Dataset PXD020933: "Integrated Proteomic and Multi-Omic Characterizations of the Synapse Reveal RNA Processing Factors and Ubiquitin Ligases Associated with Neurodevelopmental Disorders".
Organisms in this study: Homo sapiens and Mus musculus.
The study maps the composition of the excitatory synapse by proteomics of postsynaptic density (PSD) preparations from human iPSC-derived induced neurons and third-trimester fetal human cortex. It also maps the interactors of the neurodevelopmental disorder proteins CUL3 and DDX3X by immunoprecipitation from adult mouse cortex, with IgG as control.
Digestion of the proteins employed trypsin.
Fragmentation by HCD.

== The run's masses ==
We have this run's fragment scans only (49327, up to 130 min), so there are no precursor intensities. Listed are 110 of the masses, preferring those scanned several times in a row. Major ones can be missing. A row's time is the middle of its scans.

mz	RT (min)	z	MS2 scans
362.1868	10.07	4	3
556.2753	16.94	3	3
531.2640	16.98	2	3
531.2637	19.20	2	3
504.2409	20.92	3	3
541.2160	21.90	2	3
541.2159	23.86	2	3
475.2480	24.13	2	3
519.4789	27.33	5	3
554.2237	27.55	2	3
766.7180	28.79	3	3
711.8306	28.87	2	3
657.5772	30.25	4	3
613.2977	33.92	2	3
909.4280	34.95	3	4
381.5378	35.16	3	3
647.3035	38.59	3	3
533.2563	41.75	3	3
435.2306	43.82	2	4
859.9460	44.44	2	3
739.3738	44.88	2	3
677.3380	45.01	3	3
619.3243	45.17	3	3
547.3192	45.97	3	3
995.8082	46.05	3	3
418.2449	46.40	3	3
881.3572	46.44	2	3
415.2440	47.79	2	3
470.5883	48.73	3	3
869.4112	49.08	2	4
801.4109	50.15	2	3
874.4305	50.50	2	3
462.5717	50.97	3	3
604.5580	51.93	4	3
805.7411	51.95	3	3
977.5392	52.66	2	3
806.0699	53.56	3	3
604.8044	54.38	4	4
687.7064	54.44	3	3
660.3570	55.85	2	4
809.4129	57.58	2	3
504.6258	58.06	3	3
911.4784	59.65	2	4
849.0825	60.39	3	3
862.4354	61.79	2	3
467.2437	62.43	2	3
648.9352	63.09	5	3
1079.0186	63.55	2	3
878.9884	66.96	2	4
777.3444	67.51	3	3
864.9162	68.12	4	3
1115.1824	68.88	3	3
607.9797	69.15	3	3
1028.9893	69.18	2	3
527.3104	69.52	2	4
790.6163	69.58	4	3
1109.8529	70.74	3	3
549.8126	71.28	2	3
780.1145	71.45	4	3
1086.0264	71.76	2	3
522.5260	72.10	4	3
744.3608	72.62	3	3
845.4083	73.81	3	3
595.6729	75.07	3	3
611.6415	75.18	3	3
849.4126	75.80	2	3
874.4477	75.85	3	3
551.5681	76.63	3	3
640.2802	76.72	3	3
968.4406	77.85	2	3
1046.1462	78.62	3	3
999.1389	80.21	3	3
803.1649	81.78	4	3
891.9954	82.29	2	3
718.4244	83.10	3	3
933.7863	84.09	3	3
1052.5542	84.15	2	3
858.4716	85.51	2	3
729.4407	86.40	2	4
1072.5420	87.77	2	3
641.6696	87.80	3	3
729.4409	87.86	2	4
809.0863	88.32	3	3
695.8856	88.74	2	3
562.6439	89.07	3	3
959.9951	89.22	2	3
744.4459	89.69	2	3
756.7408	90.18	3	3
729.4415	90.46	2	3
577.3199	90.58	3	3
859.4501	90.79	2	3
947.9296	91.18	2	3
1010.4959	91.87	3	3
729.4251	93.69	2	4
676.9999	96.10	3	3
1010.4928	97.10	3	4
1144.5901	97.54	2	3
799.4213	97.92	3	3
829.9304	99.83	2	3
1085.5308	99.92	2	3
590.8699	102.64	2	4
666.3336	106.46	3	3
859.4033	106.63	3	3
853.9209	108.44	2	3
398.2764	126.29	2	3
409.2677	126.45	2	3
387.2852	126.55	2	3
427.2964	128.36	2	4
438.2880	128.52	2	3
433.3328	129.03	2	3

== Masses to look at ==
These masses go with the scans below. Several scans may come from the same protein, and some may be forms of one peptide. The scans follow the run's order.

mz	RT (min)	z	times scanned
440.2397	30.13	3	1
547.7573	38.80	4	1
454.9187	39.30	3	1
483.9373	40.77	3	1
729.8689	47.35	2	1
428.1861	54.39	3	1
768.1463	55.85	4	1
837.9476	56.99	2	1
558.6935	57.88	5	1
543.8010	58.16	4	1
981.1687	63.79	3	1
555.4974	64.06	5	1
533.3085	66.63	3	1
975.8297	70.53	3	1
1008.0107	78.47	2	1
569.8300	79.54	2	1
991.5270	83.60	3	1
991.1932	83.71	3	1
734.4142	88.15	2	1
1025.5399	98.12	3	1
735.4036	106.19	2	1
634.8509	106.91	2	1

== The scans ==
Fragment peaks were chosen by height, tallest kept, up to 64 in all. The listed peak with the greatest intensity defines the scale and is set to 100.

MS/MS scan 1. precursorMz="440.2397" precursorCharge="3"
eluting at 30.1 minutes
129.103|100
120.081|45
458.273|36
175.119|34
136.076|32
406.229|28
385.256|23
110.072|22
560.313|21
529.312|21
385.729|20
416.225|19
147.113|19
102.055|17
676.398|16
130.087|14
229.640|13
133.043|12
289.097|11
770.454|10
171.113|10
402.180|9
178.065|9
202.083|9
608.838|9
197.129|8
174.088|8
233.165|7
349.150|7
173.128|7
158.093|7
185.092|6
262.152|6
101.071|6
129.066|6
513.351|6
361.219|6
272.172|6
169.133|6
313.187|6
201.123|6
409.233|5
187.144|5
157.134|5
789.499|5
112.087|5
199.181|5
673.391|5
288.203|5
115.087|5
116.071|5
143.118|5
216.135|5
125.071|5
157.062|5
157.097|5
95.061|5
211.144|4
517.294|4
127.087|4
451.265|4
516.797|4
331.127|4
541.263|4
Call: C(+57.02)QIFPSKPVSR
How sure: highly likely
Source protein: Protein cereblon (CRBN, Q96SW2)
Ions assigned: 101.071: Imm-Q | 112.087: Imm-R-NH3 | 120.081: Imm-F | 133.043: a1 | 158.093: y1-NH3 | 175.119: y1 | 229.640: y4^2 | 262.152: y2 | 289.097: b2 | 313.187: internal-PSK | 361.219: y3 | 385.729: y7^2 | 402.180: b3 | 458.273: y4 | 770.454: y7

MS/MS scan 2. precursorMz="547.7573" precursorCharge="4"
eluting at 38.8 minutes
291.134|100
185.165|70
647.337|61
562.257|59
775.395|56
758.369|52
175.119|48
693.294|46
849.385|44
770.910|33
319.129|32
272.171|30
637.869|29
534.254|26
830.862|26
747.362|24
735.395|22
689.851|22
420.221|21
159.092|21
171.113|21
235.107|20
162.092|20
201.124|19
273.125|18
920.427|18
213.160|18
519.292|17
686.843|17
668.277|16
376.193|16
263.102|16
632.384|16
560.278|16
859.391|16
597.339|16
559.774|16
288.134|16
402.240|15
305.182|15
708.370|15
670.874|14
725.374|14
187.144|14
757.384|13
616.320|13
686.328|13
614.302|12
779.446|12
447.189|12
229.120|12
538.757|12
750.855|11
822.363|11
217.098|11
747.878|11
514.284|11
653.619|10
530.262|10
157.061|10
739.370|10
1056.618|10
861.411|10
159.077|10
Call: LVEWC(+57.02)EAKDHAGVMGESNR
How sure: almost certain
Source protein: Rap1 GTPase-GDP dissociation stimulator 1 (RAP1GDS1, P52306)
Ions assigned: 159.092: Imm-W | 175.119: y1 | 185.165: a2 | 213.160: b2 | 273.125: y5-NH3^2 | 376.193: y3 | 562.257: y5 | 686.328: y13^2 | 693.294: y6 | 750.855: y14^2 | 822.363: y15-NH3^2 | 830.862: y15^2 | 849.385: y8 | 920.427: y9

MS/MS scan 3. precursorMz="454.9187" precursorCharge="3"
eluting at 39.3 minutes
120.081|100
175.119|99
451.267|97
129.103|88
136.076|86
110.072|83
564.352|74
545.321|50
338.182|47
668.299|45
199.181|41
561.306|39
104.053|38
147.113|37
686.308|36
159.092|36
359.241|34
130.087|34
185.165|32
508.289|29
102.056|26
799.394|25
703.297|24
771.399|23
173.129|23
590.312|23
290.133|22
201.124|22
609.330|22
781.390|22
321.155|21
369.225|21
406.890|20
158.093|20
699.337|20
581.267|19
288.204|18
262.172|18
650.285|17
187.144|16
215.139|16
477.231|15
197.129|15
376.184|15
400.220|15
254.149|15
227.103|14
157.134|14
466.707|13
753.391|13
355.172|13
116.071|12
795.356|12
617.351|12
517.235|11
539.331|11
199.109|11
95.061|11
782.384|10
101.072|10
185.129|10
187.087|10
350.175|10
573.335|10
Call: ESRPESIIIYR
How sure: almost certain
Source protein: Transmembrane protein 169 (TMEM169, Q96HH4)
Ions assigned: 102.056: a1 | 136.076: Imm-Y | 158.093: y1-NH3 | 175.119: y1 | 321.155: y2-NH3 | 338.182: y2 | 355.172: b3-H2O | 451.267: y3 | 564.352: y4 | 581.267: b5-H2O | 617.351: y10^2 | 668.299: b6-H2O | 686.308: b6 | 771.399: a7 | 781.390: b7-H2O | 799.394: b7

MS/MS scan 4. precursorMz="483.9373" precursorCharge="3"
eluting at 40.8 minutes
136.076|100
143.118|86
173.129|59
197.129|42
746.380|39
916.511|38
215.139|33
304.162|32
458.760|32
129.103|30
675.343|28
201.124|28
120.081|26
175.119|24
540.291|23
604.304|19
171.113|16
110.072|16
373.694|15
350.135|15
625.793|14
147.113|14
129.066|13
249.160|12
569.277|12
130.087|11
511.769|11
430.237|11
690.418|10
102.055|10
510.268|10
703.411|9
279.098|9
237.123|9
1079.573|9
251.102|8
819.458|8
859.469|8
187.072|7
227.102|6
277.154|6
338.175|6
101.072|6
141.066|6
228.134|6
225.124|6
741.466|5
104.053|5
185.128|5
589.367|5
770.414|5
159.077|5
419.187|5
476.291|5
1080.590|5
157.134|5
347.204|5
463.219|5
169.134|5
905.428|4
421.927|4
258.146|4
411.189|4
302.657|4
Call: GISIYPETLSNKK
How sure: almost certain
Source protein: Synaptotagmin-11 (SYT11, Q9BT88)
Ions assigned: 102.055: Imm-E | 129.103: y1-H2O | 130.087: y1-NH3 | 136.076: Imm-Y | 143.118: a2 | 147.113: y1 | 171.113: b2 | 258.146: b3 | 458.760: y8^2 | 540.291: y9^2 | 589.367: y5 | 690.418: y6 | 819.458: y7 | 916.511: y8 | 1079.573: y9

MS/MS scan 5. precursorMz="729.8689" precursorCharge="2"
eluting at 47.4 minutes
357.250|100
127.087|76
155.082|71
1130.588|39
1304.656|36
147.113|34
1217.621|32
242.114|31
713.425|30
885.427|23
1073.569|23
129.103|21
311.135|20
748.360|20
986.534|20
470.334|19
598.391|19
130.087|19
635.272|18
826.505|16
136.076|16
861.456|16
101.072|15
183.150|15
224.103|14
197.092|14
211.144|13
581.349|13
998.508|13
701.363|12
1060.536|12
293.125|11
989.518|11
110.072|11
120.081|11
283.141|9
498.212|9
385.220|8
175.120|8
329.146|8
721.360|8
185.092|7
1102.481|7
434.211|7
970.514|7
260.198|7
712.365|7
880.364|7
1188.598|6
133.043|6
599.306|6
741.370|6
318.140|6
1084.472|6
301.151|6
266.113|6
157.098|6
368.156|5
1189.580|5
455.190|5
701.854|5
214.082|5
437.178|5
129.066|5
Call: GPSSGSC(+57.02)IDQLPIK
How sure: almost certain
Source protein: Synaptotagmin-11 (SYT11, Q9BT88)
Ions assigned: 101.072: Imm-Q | 127.087: a2 | 129.103: y1-H2O | 130.087: y1-NH3 | 133.043: Imm-C(cam) | 147.113: y1 | 155.082: b2 | 157.098: internal-PS-CO | 183.150: internal-LP-CO | 185.092: internal-PS | 211.144: internal-LP | 224.103: b3-H2O | 242.114: b3 | 260.198: y2 | 301.151: a4 | 311.135: b4-H2O | 329.146: b4 | 357.250: y3 | 368.156: b5-H2O | 455.190: b6-H2O | 470.334: y4 | 598.391: y5 | 701.363: y13^2 | 713.425: y6 | 721.360: prec-NH3^2 | 826.505: y7 | 986.534: y8 | 1073.569: y9 | 1084.472: b11-H2O | 1102.481: b11 | 1130.588: y10 | 1217.621: y11 | 1304.656: y12

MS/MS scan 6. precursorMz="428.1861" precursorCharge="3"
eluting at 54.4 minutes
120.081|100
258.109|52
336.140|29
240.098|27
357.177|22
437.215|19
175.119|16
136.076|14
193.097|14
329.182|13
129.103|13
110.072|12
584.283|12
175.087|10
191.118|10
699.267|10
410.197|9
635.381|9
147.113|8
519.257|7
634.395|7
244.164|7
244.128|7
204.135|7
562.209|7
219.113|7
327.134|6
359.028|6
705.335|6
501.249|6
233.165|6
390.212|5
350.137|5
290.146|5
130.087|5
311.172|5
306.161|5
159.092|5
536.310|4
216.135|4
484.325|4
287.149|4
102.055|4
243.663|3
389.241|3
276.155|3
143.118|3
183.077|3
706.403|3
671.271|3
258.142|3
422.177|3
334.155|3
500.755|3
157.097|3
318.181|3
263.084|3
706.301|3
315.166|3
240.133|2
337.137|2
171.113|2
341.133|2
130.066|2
Call: C(+39.99)FRDHFFDR
How sure: about even
Source protein: Asparagine--tRNA ligase, cytoplasmic (NARS1, O43776), if the peptide is right
Ions assigned: 110.072: Imm-H | 120.081: Imm-F | 175.119: y1 | 219.113: y3^2 | 263.084: a2 | 290.146: y2 | 341.133: b5-H2O^2 | 350.137: b5^2 | 437.215: y3 | 562.209: b4 | 584.283: y4 | 671.271: a5 | 699.267: b5

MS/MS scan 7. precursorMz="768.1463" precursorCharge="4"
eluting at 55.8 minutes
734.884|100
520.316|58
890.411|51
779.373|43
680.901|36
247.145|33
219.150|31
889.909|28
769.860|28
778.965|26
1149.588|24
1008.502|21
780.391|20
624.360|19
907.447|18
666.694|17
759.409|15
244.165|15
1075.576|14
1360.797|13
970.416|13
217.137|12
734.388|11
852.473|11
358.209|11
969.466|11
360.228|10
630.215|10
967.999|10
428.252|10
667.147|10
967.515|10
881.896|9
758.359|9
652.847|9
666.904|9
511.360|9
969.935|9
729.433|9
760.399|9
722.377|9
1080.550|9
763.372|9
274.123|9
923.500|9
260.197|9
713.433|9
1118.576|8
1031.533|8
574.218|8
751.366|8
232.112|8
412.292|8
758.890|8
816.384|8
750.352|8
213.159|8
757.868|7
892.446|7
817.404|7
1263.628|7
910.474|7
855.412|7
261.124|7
Call: KALVVTIQEAHGLPVM(+15.99)DDQTQGSDPYIK
How sure: highly likely
Source protein: Synaptotagmin-11 (SYT11, Q9BT88)
Ions assigned: 260.197: y2 | 412.292: b4 | 511.360: b5 | 520.316: y4 | 574.218: internal-PVM(+15.99)DD | 624.360: b12^2 | 680.901: b13^2 | 722.377: y6 | 729.433: b14^2 | 778.965: b15^2 | 852.473: b16^2 | 890.411: y8-NH3 | 907.447: y8 | 967.515: b18^2 | 1008.502: y9 | 1031.533: b19^2 | 1360.797: b13

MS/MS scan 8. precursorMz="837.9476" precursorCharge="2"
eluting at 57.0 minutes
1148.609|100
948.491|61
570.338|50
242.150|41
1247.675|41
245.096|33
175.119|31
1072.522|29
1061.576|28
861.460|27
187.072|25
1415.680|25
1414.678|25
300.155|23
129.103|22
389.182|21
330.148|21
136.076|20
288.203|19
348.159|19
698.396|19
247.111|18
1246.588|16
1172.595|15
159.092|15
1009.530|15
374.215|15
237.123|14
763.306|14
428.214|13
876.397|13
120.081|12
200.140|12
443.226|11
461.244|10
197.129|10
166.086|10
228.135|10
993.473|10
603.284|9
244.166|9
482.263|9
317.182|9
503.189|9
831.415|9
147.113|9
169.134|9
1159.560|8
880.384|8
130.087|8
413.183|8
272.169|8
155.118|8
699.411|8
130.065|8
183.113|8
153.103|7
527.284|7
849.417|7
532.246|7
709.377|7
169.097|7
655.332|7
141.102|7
Call: GELQVSLSYQPVAQR
How sure: almost certain
Source protein: Synaptotagmin-11 (SYT11, Q9BT88)
Ions assigned: 136.076: Imm-Y | 169.134: internal-PV-CO | 175.119: y1 | 187.072: b2 | 197.129: internal-PV | 200.140: internal-QV-CO | 228.135: internal-QV | 242.150: internal-LQ | 300.155: b3 | 374.215: y3 | 389.182: internal-YQP | 428.214: b4 | 527.284: b5 | 570.338: y5 | 698.396: y6 | 861.460: y7 | 948.491: y8 | 1061.576: y9 | 1148.609: y10 | 1247.675: y11
Looks chimeric with: VM(+15.99)TIPYQPM(+15.99)PASSPVIC(+57.02)AGGQDR (3+), giving 247.111: b2 | 348.159: b3 | 461.244: b4 | 532.246: y5 | 603.284: y6 | 849.417: b7 | 876.397: y8 | 1072.522: y10 | 1159.560: y11 | 1246.588: y12 | 1414.678: y14

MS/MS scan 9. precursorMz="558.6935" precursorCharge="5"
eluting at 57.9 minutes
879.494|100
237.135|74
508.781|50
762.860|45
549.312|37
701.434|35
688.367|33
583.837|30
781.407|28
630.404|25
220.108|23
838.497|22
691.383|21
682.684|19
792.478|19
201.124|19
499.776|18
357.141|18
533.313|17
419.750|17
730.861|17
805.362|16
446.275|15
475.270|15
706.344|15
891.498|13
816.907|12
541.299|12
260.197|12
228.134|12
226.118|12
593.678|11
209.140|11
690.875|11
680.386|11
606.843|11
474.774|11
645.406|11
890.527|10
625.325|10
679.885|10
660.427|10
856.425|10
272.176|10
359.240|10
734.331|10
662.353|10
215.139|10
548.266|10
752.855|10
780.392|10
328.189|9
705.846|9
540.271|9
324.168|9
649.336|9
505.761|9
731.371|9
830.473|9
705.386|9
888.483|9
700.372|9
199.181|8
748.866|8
Call: LM(+15.99)DLLDRHVEDGNVTVQHAALSALR
How sure: highly likely
Source protein: Rap1 GTPase-GDP dissociation stimulator 1 (RAP1GDS1, P52306)
Ions assigned: 359.240: y3 | 419.750: y8^2 | 446.275: y4 | 474.774: y9-H2O^2 | 475.270: y9-NH3^2 | 505.761: b8^2 | 533.313: y10^2 | 583.837: y11^2 | 630.404: y6 | 701.434: y7 | 705.846: b12^2 | 706.344: b12^2 isotope | 762.860: b13^2 | 838.497: y8 | 856.425: b7-NH3

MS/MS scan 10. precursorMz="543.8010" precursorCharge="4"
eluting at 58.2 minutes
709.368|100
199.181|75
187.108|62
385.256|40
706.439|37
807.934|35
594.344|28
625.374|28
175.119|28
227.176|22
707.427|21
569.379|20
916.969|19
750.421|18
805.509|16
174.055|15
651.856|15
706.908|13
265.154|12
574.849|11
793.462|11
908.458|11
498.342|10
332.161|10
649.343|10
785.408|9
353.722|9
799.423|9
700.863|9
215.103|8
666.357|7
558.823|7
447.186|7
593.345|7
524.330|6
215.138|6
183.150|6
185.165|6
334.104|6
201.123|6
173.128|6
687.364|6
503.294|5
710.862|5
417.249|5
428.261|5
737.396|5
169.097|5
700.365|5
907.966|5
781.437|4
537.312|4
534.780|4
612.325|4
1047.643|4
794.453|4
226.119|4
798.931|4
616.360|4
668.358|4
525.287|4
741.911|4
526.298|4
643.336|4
Call: LIIWDSYTTNKMHAIPLR
How sure: highly likely
Source protein: Guanine nucleotide-binding protein subunit beta-4 (GNB4, Q9HAV0)
Ions assigned: 175.119: y1 | 199.181: a2 | 227.176: b2 | 353.722: y6^2 | 385.256: y3 | 498.342: y4 | 569.379: y5 | 649.343: y16^3 | 668.358: b11^2 | 706.439: y6 | 907.966: y15-H2O^2 | 908.458: y15-NH3^2 | 916.969: y15^2

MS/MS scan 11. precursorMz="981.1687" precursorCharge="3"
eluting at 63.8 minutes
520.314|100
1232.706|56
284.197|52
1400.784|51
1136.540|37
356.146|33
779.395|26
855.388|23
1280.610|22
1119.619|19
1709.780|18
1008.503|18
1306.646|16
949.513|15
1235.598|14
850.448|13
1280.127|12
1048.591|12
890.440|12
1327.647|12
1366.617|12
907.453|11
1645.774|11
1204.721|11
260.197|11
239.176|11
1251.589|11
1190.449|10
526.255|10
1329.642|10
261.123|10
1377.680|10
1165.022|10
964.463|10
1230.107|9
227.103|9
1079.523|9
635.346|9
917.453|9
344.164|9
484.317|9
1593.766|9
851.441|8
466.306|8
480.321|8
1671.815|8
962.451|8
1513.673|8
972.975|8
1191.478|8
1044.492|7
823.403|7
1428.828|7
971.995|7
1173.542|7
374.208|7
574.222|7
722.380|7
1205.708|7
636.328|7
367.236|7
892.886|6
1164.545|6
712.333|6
Relative to scan 7, the neutral mass is about 128.07 Da lighter. Shared peaks include scan 7's y2, y4, y6, y8 and y9. Moved by the same mass: scan 7's b13 to 1232.706 (b12 here).
Call: ALVVTIQEAHGLPVM(+15.99)DDQTQGSDPYIK
How sure: highly likely
Source protein: Synaptotagmin-11 (SYT11, Q9BT88)
Ions assigned: 260.197: y2 | 261.123: internal-PY | 284.197: b3 | 344.164: internal-PVM(+15.99) | 367.236: internal-GLPV | 374.208: internal-PYI | 466.306: b5-H2O | 484.317: b5 | 520.314: y4 | 574.222: internal-PVM(+15.99)DD | 635.346: y5 | 722.380: y6 | 779.395: y7 | 855.388: y15^2 | 907.453: y8 | 1008.503: y9 | 1044.492: y19^2 | 1119.619: b11 | 1232.706: b12 | 1251.589: y11 | 1329.642: y24^2 | 1366.617: y12 | 1428.828: b14 | 1645.774: y15-CH4SO | 1709.780: y15

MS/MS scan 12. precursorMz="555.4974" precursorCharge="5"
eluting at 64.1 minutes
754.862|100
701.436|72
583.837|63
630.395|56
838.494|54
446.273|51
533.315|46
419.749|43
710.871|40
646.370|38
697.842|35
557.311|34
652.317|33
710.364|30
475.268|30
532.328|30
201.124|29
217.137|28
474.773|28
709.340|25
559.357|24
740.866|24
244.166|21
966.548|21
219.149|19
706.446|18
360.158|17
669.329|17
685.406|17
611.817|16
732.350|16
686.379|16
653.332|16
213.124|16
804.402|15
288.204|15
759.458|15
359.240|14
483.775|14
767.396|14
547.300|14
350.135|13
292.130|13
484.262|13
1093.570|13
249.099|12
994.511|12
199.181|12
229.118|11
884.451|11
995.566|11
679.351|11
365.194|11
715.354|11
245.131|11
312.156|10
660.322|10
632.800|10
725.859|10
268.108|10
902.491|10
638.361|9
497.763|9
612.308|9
Compared with scan 9, this peptide measures about 15.98 Da lighter. The peaks in common include scan 9's y3, y4, y6, y7, y8, y8^2, y10^2 and y11^2. Shifted by that mass, divided by the ion's charge: that scan's b8^2 to 497.763, b12^2 to 697.842, b13^2 to 754.862.
Call: LMDLLDRHVEDGNVTVQHAALSALR
How sure: almost certain
Source protein: Rap1 GTPase-GDP dissociation stimulator 1 (RAP1GDS1, P52306)
Ions assigned: 201.124: internal-VT | 217.137: a2 | 229.118: internal-DL | 245.131: b2 | 288.204: y2 | 359.240: y3 | 360.158: b3 | 365.194: b9^3 | 419.749: y8^2 | 446.273: y4 | 474.773: y9-H2O^2 | 475.268: y9-NH3^2 | 483.775: y9^2 | 497.763: b8^2 | 533.315: y10^2 | 547.300: b9^2 | 559.357: y5 | 583.837: y11^2 | 611.817: b10^2 | 630.395: y6 | 660.322: b11-H2O^2 | 669.329: b11^2 | 697.842: b12^2 | 701.436: y7 | 715.354: b19^3 | 754.862: b13^2 | 767.396: y15-H2O^2 | 804.402: b14^2 | 838.494: y8 | 966.548: y9 | 994.511: b8 | 1093.570: b9

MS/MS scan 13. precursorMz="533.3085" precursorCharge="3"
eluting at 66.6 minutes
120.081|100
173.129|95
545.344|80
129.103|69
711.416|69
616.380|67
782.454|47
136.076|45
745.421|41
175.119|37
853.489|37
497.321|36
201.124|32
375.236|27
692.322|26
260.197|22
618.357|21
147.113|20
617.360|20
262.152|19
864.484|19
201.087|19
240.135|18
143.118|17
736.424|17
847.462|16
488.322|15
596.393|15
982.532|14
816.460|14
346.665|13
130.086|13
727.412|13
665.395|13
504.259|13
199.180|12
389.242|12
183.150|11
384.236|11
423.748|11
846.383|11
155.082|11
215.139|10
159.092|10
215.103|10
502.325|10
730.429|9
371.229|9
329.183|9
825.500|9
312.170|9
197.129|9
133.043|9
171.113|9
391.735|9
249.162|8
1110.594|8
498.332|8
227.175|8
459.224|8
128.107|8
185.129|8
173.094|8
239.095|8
Call: RNLLVDAAEAGLLSR
How sure: almost certain
Source protein: Synaptotagmin-11 (SYT11, Q9BT88)
Ions assigned: 143.118: internal-GL-CO | 171.113: internal-GL | 173.094: internal-AE-CO | 173.129: internal-LS-CO | 175.119: y1 | 199.180: internal-LL-CO | 201.087: internal-AE | 201.124: internal-LS | 215.103: internal-VD | 227.175: internal-LL | 249.162: b4^2 | 262.152: y2 | 371.229: internal-GLLS | 375.236: y3 | 384.236: b3 | 391.735: b7^2 | 488.322: y4 | 497.321: b4 | 545.344: y5 | 596.393: b5 | 616.380: y6 | 711.416: b6 | 727.412: y7-H2O | 745.421: y7 | 782.454: b7 | 816.460: y8 | 825.500: a8 | 853.489: b8 | 982.532: b9 | 1110.594: b11

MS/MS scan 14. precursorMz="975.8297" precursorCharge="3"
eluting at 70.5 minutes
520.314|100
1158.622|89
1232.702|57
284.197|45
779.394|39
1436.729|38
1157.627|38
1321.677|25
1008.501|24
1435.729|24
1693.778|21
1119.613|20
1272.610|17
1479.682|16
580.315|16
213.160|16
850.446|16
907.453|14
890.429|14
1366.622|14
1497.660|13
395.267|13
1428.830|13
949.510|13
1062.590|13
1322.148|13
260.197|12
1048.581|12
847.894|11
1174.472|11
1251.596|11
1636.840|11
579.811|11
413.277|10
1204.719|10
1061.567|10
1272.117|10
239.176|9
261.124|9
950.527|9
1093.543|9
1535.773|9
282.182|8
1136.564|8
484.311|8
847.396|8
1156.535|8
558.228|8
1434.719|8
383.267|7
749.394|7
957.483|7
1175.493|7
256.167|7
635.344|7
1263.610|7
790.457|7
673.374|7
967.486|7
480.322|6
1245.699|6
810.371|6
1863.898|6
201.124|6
Against scan 11, the neutral mass is about 16.02 Da lighter. Shared peaks include that scan's y2, y4, y5, y7, y8, y9, y11 and y12. Shifted by that mass, divided by the ion's charge: that scan's y15 to 1693.778, y15^2 to 847.396.
Call: ALVVTIQEAHGLPVMDDQTQGSDPYIK
How sure: almost certain
Source protein: Synaptotagmin-11 (SYT11, Q9BT88)
Ions assigned: 201.124: internal-VT | 213.160: internal-LV | 260.197: y2 | 261.124: internal-PY | 284.197: b3 | 383.267: b4 | 413.277: internal-LVVT | 484.311: b5 | 520.314: y4 | 558.228: internal-PVMDD | 635.344: y5 | 779.394: y7 | 847.396: y15^2 | 847.894: y15^2 isotope | 890.429: y8-NH3 | 907.453: y8 | 1008.501: y9 | 1062.590: b10 | 1093.543: b21-H2O^2 | 1119.613: b11 | 1136.564: y10 | 1156.535: y21-NH3^2 | 1232.702: b12 | 1251.596: y11 | 1263.610: y23-NH3^2 | 1272.117: y23^2 | 1272.610: y23^2 isotope | 1366.622: y12 | 1428.830: b14 | 1497.660: y13 | 1693.778: y15 | 1863.898: y17

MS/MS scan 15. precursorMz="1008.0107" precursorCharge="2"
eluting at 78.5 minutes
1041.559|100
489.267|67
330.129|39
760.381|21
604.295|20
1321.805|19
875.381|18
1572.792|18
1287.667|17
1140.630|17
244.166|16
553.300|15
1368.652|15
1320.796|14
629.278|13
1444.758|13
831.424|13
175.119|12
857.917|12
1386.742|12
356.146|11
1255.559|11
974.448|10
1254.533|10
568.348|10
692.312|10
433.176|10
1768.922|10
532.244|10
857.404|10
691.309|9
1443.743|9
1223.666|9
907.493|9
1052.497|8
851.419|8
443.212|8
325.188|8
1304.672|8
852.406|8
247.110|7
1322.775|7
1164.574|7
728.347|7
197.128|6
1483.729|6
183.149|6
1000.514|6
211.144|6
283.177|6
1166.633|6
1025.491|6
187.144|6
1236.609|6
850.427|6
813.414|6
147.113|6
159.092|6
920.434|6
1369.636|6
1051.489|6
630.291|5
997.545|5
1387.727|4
Call: DDVIGEVM(+15.99)VPLAGVDPSTGK
How sure: almost certain
Source protein: Synaptotagmin-11 (SYT11, Q9BT88)
Ions assigned: 147.113: y1 | 183.149: internal-PL-CO | 197.128: internal-VP | 211.144: internal-PL | 247.110: internal-VM(+15.99) | 330.129: b3 | 433.176: internal-GEVM(+15.99) | 443.212: b4 | 489.267: y5 | 553.300: internal-PLAGVD | 604.295: y6 | 629.278: b6 | 728.347: b7 | 760.381: y8 | 813.414: y9-H2O | 831.424: y9 | 875.381: b8 | 974.448: b9 | 1041.559: y11 | 1140.630: y12 | 1223.666: y13-CH4SO | 1287.667: y13 | 1386.742: y14 | 1572.792: y16

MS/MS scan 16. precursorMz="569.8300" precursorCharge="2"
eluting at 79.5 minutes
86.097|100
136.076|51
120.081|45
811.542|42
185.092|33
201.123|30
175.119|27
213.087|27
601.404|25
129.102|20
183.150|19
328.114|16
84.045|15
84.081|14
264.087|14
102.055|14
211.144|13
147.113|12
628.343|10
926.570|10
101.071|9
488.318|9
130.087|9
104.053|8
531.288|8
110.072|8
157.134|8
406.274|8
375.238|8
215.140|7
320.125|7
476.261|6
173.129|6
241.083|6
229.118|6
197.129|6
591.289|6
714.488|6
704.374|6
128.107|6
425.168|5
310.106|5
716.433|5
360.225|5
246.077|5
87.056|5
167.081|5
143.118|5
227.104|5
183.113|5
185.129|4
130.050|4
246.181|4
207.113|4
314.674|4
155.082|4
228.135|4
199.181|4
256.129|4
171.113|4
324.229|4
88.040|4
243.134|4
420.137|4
Call: (+26.02)-DADPILISLR
How sure: more likely than not
Source protein: Coronin-1B (CORO1B, Q9BR76), if the peptide is right
Ions assigned: 86.097: Imm-L/I | 88.040: Imm-D | 173.129: internal-IS-CO | 175.119: y1 | 183.113: internal-IS-H2O | 183.150: internal-PI-CO | 185.092: a2 | 201.123: internal-IS | 211.144: internal-PI | 213.087: b2 | 310.106: b3-H2O | 324.229: internal-PIL | 328.114: b3 | 375.238: y3 | 406.274: y7^2 | 425.168: b4 | 488.318: y4 | 601.404: y5 | 714.488: y6 | 811.542: y7 | 926.570: y8

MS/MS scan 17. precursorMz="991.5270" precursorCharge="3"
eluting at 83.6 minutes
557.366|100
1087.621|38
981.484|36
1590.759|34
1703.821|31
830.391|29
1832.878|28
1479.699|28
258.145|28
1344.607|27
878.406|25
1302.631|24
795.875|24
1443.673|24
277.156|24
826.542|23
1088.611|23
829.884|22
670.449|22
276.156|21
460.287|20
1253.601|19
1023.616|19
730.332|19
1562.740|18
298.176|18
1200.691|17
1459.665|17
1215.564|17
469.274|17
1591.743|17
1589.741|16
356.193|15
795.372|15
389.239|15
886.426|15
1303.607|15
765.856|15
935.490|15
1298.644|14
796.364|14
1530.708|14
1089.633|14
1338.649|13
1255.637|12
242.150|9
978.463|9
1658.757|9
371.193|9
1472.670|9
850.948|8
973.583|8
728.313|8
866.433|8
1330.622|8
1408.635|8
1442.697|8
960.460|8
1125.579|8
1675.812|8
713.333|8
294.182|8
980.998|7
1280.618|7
Call: ALGNIC(+57.02)YDSHSLQAQLINM(+15.99)GVIPTLVK at M+1
How sure: highly likely
Source protein: a variant or close relative of Rap1 GTPase-GDP dissociation stimulator 1 (RAP1GDS1, P52306)
Ions assigned: 242.150: b3 | 356.193: b4 | 469.274: b5 | 557.366: y5 | 670.449: y6 | 730.332: b13^2 | 765.856: b14^2 | 826.542: y8 | 829.884: b15^2 | 830.391: b15^2 isotope | 886.426: b16^2 | 973.583: y9 | 1023.616: y10-CH4SO | 1087.621: y10 | 1200.691: y11 | 1298.644: b24-NH3^2 | 1459.665: b13 | 1530.708: b14 | 1658.757: b15

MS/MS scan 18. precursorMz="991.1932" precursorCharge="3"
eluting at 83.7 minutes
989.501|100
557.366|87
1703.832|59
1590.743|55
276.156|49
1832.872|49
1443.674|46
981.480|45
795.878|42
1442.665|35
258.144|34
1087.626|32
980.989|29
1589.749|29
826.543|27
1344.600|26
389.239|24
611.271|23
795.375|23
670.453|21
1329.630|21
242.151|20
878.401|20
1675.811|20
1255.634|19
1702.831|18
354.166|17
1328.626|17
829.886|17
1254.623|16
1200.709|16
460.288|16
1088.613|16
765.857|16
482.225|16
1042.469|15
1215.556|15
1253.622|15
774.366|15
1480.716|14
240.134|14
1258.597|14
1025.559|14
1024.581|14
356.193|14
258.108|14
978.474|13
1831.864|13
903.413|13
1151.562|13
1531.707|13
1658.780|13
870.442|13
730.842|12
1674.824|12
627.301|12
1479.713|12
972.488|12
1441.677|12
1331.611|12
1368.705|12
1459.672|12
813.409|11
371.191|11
Call: ALGNIC(+57.02)YDSHSLQAQLINM(+15.99)GVIPTLVK
How sure: highly likely
Source protein: a variant or close relative of Rap1 GTPase-GDP dissociation stimulator 1 (RAP1GDS1, P52306)
Ions assigned: 242.151: b3 | 356.193: b4 | 557.366: y5 | 670.453: y6 | 765.857: b14^2 | 774.366: b7-H2O | 826.543: y8 | 829.886: b15^2 | 1087.626: y10 | 1151.562: b21^2 | 1200.709: y11 | 1331.611: b12 | 1459.672: b13 | 1658.780: b15

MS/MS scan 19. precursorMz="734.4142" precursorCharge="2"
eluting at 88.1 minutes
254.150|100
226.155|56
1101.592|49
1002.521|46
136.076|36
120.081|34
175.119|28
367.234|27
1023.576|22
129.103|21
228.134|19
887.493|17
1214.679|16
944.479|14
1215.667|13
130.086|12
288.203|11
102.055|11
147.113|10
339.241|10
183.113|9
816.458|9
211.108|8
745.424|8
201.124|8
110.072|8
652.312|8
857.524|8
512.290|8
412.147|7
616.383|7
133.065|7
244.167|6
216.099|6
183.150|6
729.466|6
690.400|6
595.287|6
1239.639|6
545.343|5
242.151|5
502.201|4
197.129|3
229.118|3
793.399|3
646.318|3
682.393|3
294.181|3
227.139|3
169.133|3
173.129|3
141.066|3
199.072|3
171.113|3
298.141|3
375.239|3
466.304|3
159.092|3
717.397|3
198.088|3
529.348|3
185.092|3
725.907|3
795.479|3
Compared with scan 13, the neutral mass is about 130.09 Da lighter. Shared peaks include scan 13's y1, y3, y5, y6, y7 and y8. Shifted by that mass: that scan's b3 to 254.150 (b2 here), b4 to 367.234 (b3 here), b5 to 466.304 (b4 here).
Call: (+26.02)-NLLVDAAEAGLLSR
How sure: highly likely
Source protein: Synaptotagmin-11 (SYT11, Q9BT88)
Ions assigned: 102.055: Imm-E | 141.066: b1 | 171.113: internal-GL | 173.129: internal-LS-CO | 175.119: y1 | 183.113: internal-LS-H2O | 201.124: internal-LS | 226.155: a2 | 242.151: internal-AGL | 254.150: b2 | 339.241: a3 | 367.234: b3 | 375.239: y3 | 466.304: b4 | 545.343: y5 | 616.383: y6 | 725.907: prec-NH3^2 | 745.424: y7 | 816.458: y8 | 887.493: y9 | 1002.521: y10 | 1101.592: y11 | 1214.679: y12

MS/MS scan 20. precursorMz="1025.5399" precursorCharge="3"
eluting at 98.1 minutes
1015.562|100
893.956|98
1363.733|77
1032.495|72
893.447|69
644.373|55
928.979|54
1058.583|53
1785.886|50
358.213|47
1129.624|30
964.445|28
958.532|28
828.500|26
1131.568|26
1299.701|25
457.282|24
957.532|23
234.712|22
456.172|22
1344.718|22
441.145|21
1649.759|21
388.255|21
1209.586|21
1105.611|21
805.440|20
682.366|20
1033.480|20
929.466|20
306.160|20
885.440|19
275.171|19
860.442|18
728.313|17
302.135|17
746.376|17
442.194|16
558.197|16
Call: TAELSPFIVFIAPTDQGTQTEALQQLQK
How sure: highly likely
Source protein: 55 kDa erythrocyte membrane protein (MPP1, Q00013)
Ions assigned: 275.171: y2 | 302.135: b3 | 358.213: internal-PFI | 388.255: y3 | 442.194: internal-PTDQ | 457.282: internal-PFIV | 644.373: y5 | 746.376: b7 | 828.500: y7 | 893.447: y16^2 | 893.956: y16^2 isotope | 928.979: y17^2 | 957.532: y8 | 958.532: b9 | 1058.583: y9 | 1105.611: b10 | 1344.718: y12 | 1785.886: y16

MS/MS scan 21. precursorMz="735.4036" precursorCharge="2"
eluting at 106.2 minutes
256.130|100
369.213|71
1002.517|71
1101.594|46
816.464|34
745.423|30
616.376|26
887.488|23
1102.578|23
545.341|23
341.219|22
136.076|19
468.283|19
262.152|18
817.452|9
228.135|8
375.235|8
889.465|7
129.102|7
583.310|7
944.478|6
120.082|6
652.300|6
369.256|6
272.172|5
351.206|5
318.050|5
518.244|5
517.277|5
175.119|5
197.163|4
Relative to scan 19, this peptide measures about 1.98 Da heavier. Recurring here: scan 19's y3, y5, y6, y7, y8, y9, y10 and y11. Shifted by that mass: that scan's b2 to 256.130, b3 to 369.213, b4 to 468.283.
Call: (+27.99)-NLLVDAAEAGLLSR
How sure: highly likely
Source protein: Synaptotagmin-11 (SYT11, Q9BT88)
Ions assigned: 175.119: y1 | 228.135: a2 | 256.130: b2 | 262.152: y2 | 341.219: a3 | 351.206: b3-H2O | 369.213: b3 | 375.235: y3 | 468.283: b4 | 545.341: y5 | 583.310: b5 | 616.376: y6 | 745.423: y7 | 816.464: y8 | 887.488: y9 | 1002.517: y10 | 1101.594: y11

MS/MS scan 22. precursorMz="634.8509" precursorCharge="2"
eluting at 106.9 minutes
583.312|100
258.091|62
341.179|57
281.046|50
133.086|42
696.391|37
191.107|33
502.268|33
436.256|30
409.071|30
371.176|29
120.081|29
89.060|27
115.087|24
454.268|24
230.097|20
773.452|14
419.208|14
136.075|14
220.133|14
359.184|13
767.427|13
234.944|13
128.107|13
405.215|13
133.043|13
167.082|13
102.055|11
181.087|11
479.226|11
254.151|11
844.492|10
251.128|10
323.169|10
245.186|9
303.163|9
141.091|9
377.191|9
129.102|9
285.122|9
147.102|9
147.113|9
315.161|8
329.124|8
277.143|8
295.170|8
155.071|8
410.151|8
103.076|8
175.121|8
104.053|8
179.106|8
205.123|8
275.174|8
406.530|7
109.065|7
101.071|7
Call: (+26.02)-INSIEIAPC(+57.02)LL
How sure: highly likely
Source protein: Large ribosomal subunit protein bL21m (MRPL21, Q7Z2W9)
Ions assigned: 102.055: Imm-E | 133.043: Imm-C(cam) | 245.186: y2 | 254.151: b2 | 323.169: b3-H2O | 341.179: b3 | 371.176: internal-PC(+57.02)L | 405.215: y3 | 436.256: b4-H2O | 454.268: b4 | 502.268: y4 | 583.312: b5 | 696.391: b6 | 767.427: b7

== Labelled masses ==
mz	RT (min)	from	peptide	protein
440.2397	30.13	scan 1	C(+57.02)QIFPSKPVSR	CRBN
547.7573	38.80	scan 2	LVEWC(+57.02)EAKDHAGVMGESNR	RAP1GDS1
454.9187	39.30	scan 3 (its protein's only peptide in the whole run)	ESRPESIIIYR	TMEM169 (rests on one peptide)
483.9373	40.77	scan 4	GISIYPETLSNKK	SYT11
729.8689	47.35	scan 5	GPSSGSC(+57.02)IDQLPIK	SYT11
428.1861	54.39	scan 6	C(+39.99)FRDHFFDR (uncertain)	NARS1, if the peptide is right
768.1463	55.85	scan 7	KALVVTIQEAHGLPVM(+15.99)DDQTQGSDPYIK	SYT11
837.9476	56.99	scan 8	GELQVSLSYQPVAQR	SYT11
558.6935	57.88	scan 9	LM(+15.99)DLLDRHVEDGNVTVQHAALSALR	RAP1GDS1
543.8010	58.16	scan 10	LIIWDSYTTNKMHAIPLR	GNB4
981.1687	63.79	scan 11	ALVVTIQEAHGLPVM(+15.99)DDQTQGSDPYIK	SYT11
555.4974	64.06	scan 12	LMDLLDRHVEDGNVTVQHAALSALR	RAP1GDS1
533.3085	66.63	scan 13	RNLLVDAAEAGLLSR	SYT11
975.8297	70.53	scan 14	ALVVTIQEAHGLPVMDDQTQGSDPYIK	SYT11
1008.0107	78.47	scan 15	DDVIGEVM(+15.99)VPLAGVDPSTGK	SYT11
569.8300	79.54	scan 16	(+26.02)-DADPILISLR (uncertain)	CORO1B, if the peptide is right
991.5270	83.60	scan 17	ALGNIC(+57.02)YDSHSLQAQLINM(+15.99)GVIPTLVK at M+1	a variant or close relative of RAP1GDS1
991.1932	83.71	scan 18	ALGNIC(+57.02)YDSHSLQAQLINM(+15.99)GVIPTLVK	a variant or close relative of RAP1GDS1
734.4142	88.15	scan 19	(+26.02)-NLLVDAAEAGLLSR	SYT11
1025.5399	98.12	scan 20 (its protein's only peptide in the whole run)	TAELSPFIVFIAPTDQGTQTEALQQLQK	MPP1 (rests on one peptide)
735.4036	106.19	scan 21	(+27.99)-NLLVDAAEAGLLSR	SYT11
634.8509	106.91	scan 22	(+26.02)-INSIEIAPC(+57.02)LL	MRPL21

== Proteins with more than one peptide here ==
- Scans 2, 9, 12, 17 and 18: 3 peptides of Rap1 GTPase-GDP dissociation stimulator 1 (RAP1GDS1, P52306) or of its close relatives.
- Scans 4, 5, 7, 8, 11, 13, 14, 15, 19 and 21: 8 peptides of Synaptotagmin-11 (SYT11, Q9BT88). These scans cover residues 61-73, 92-106, 112-125, 172-199, 255-274 and 293-307 of its 431 residues.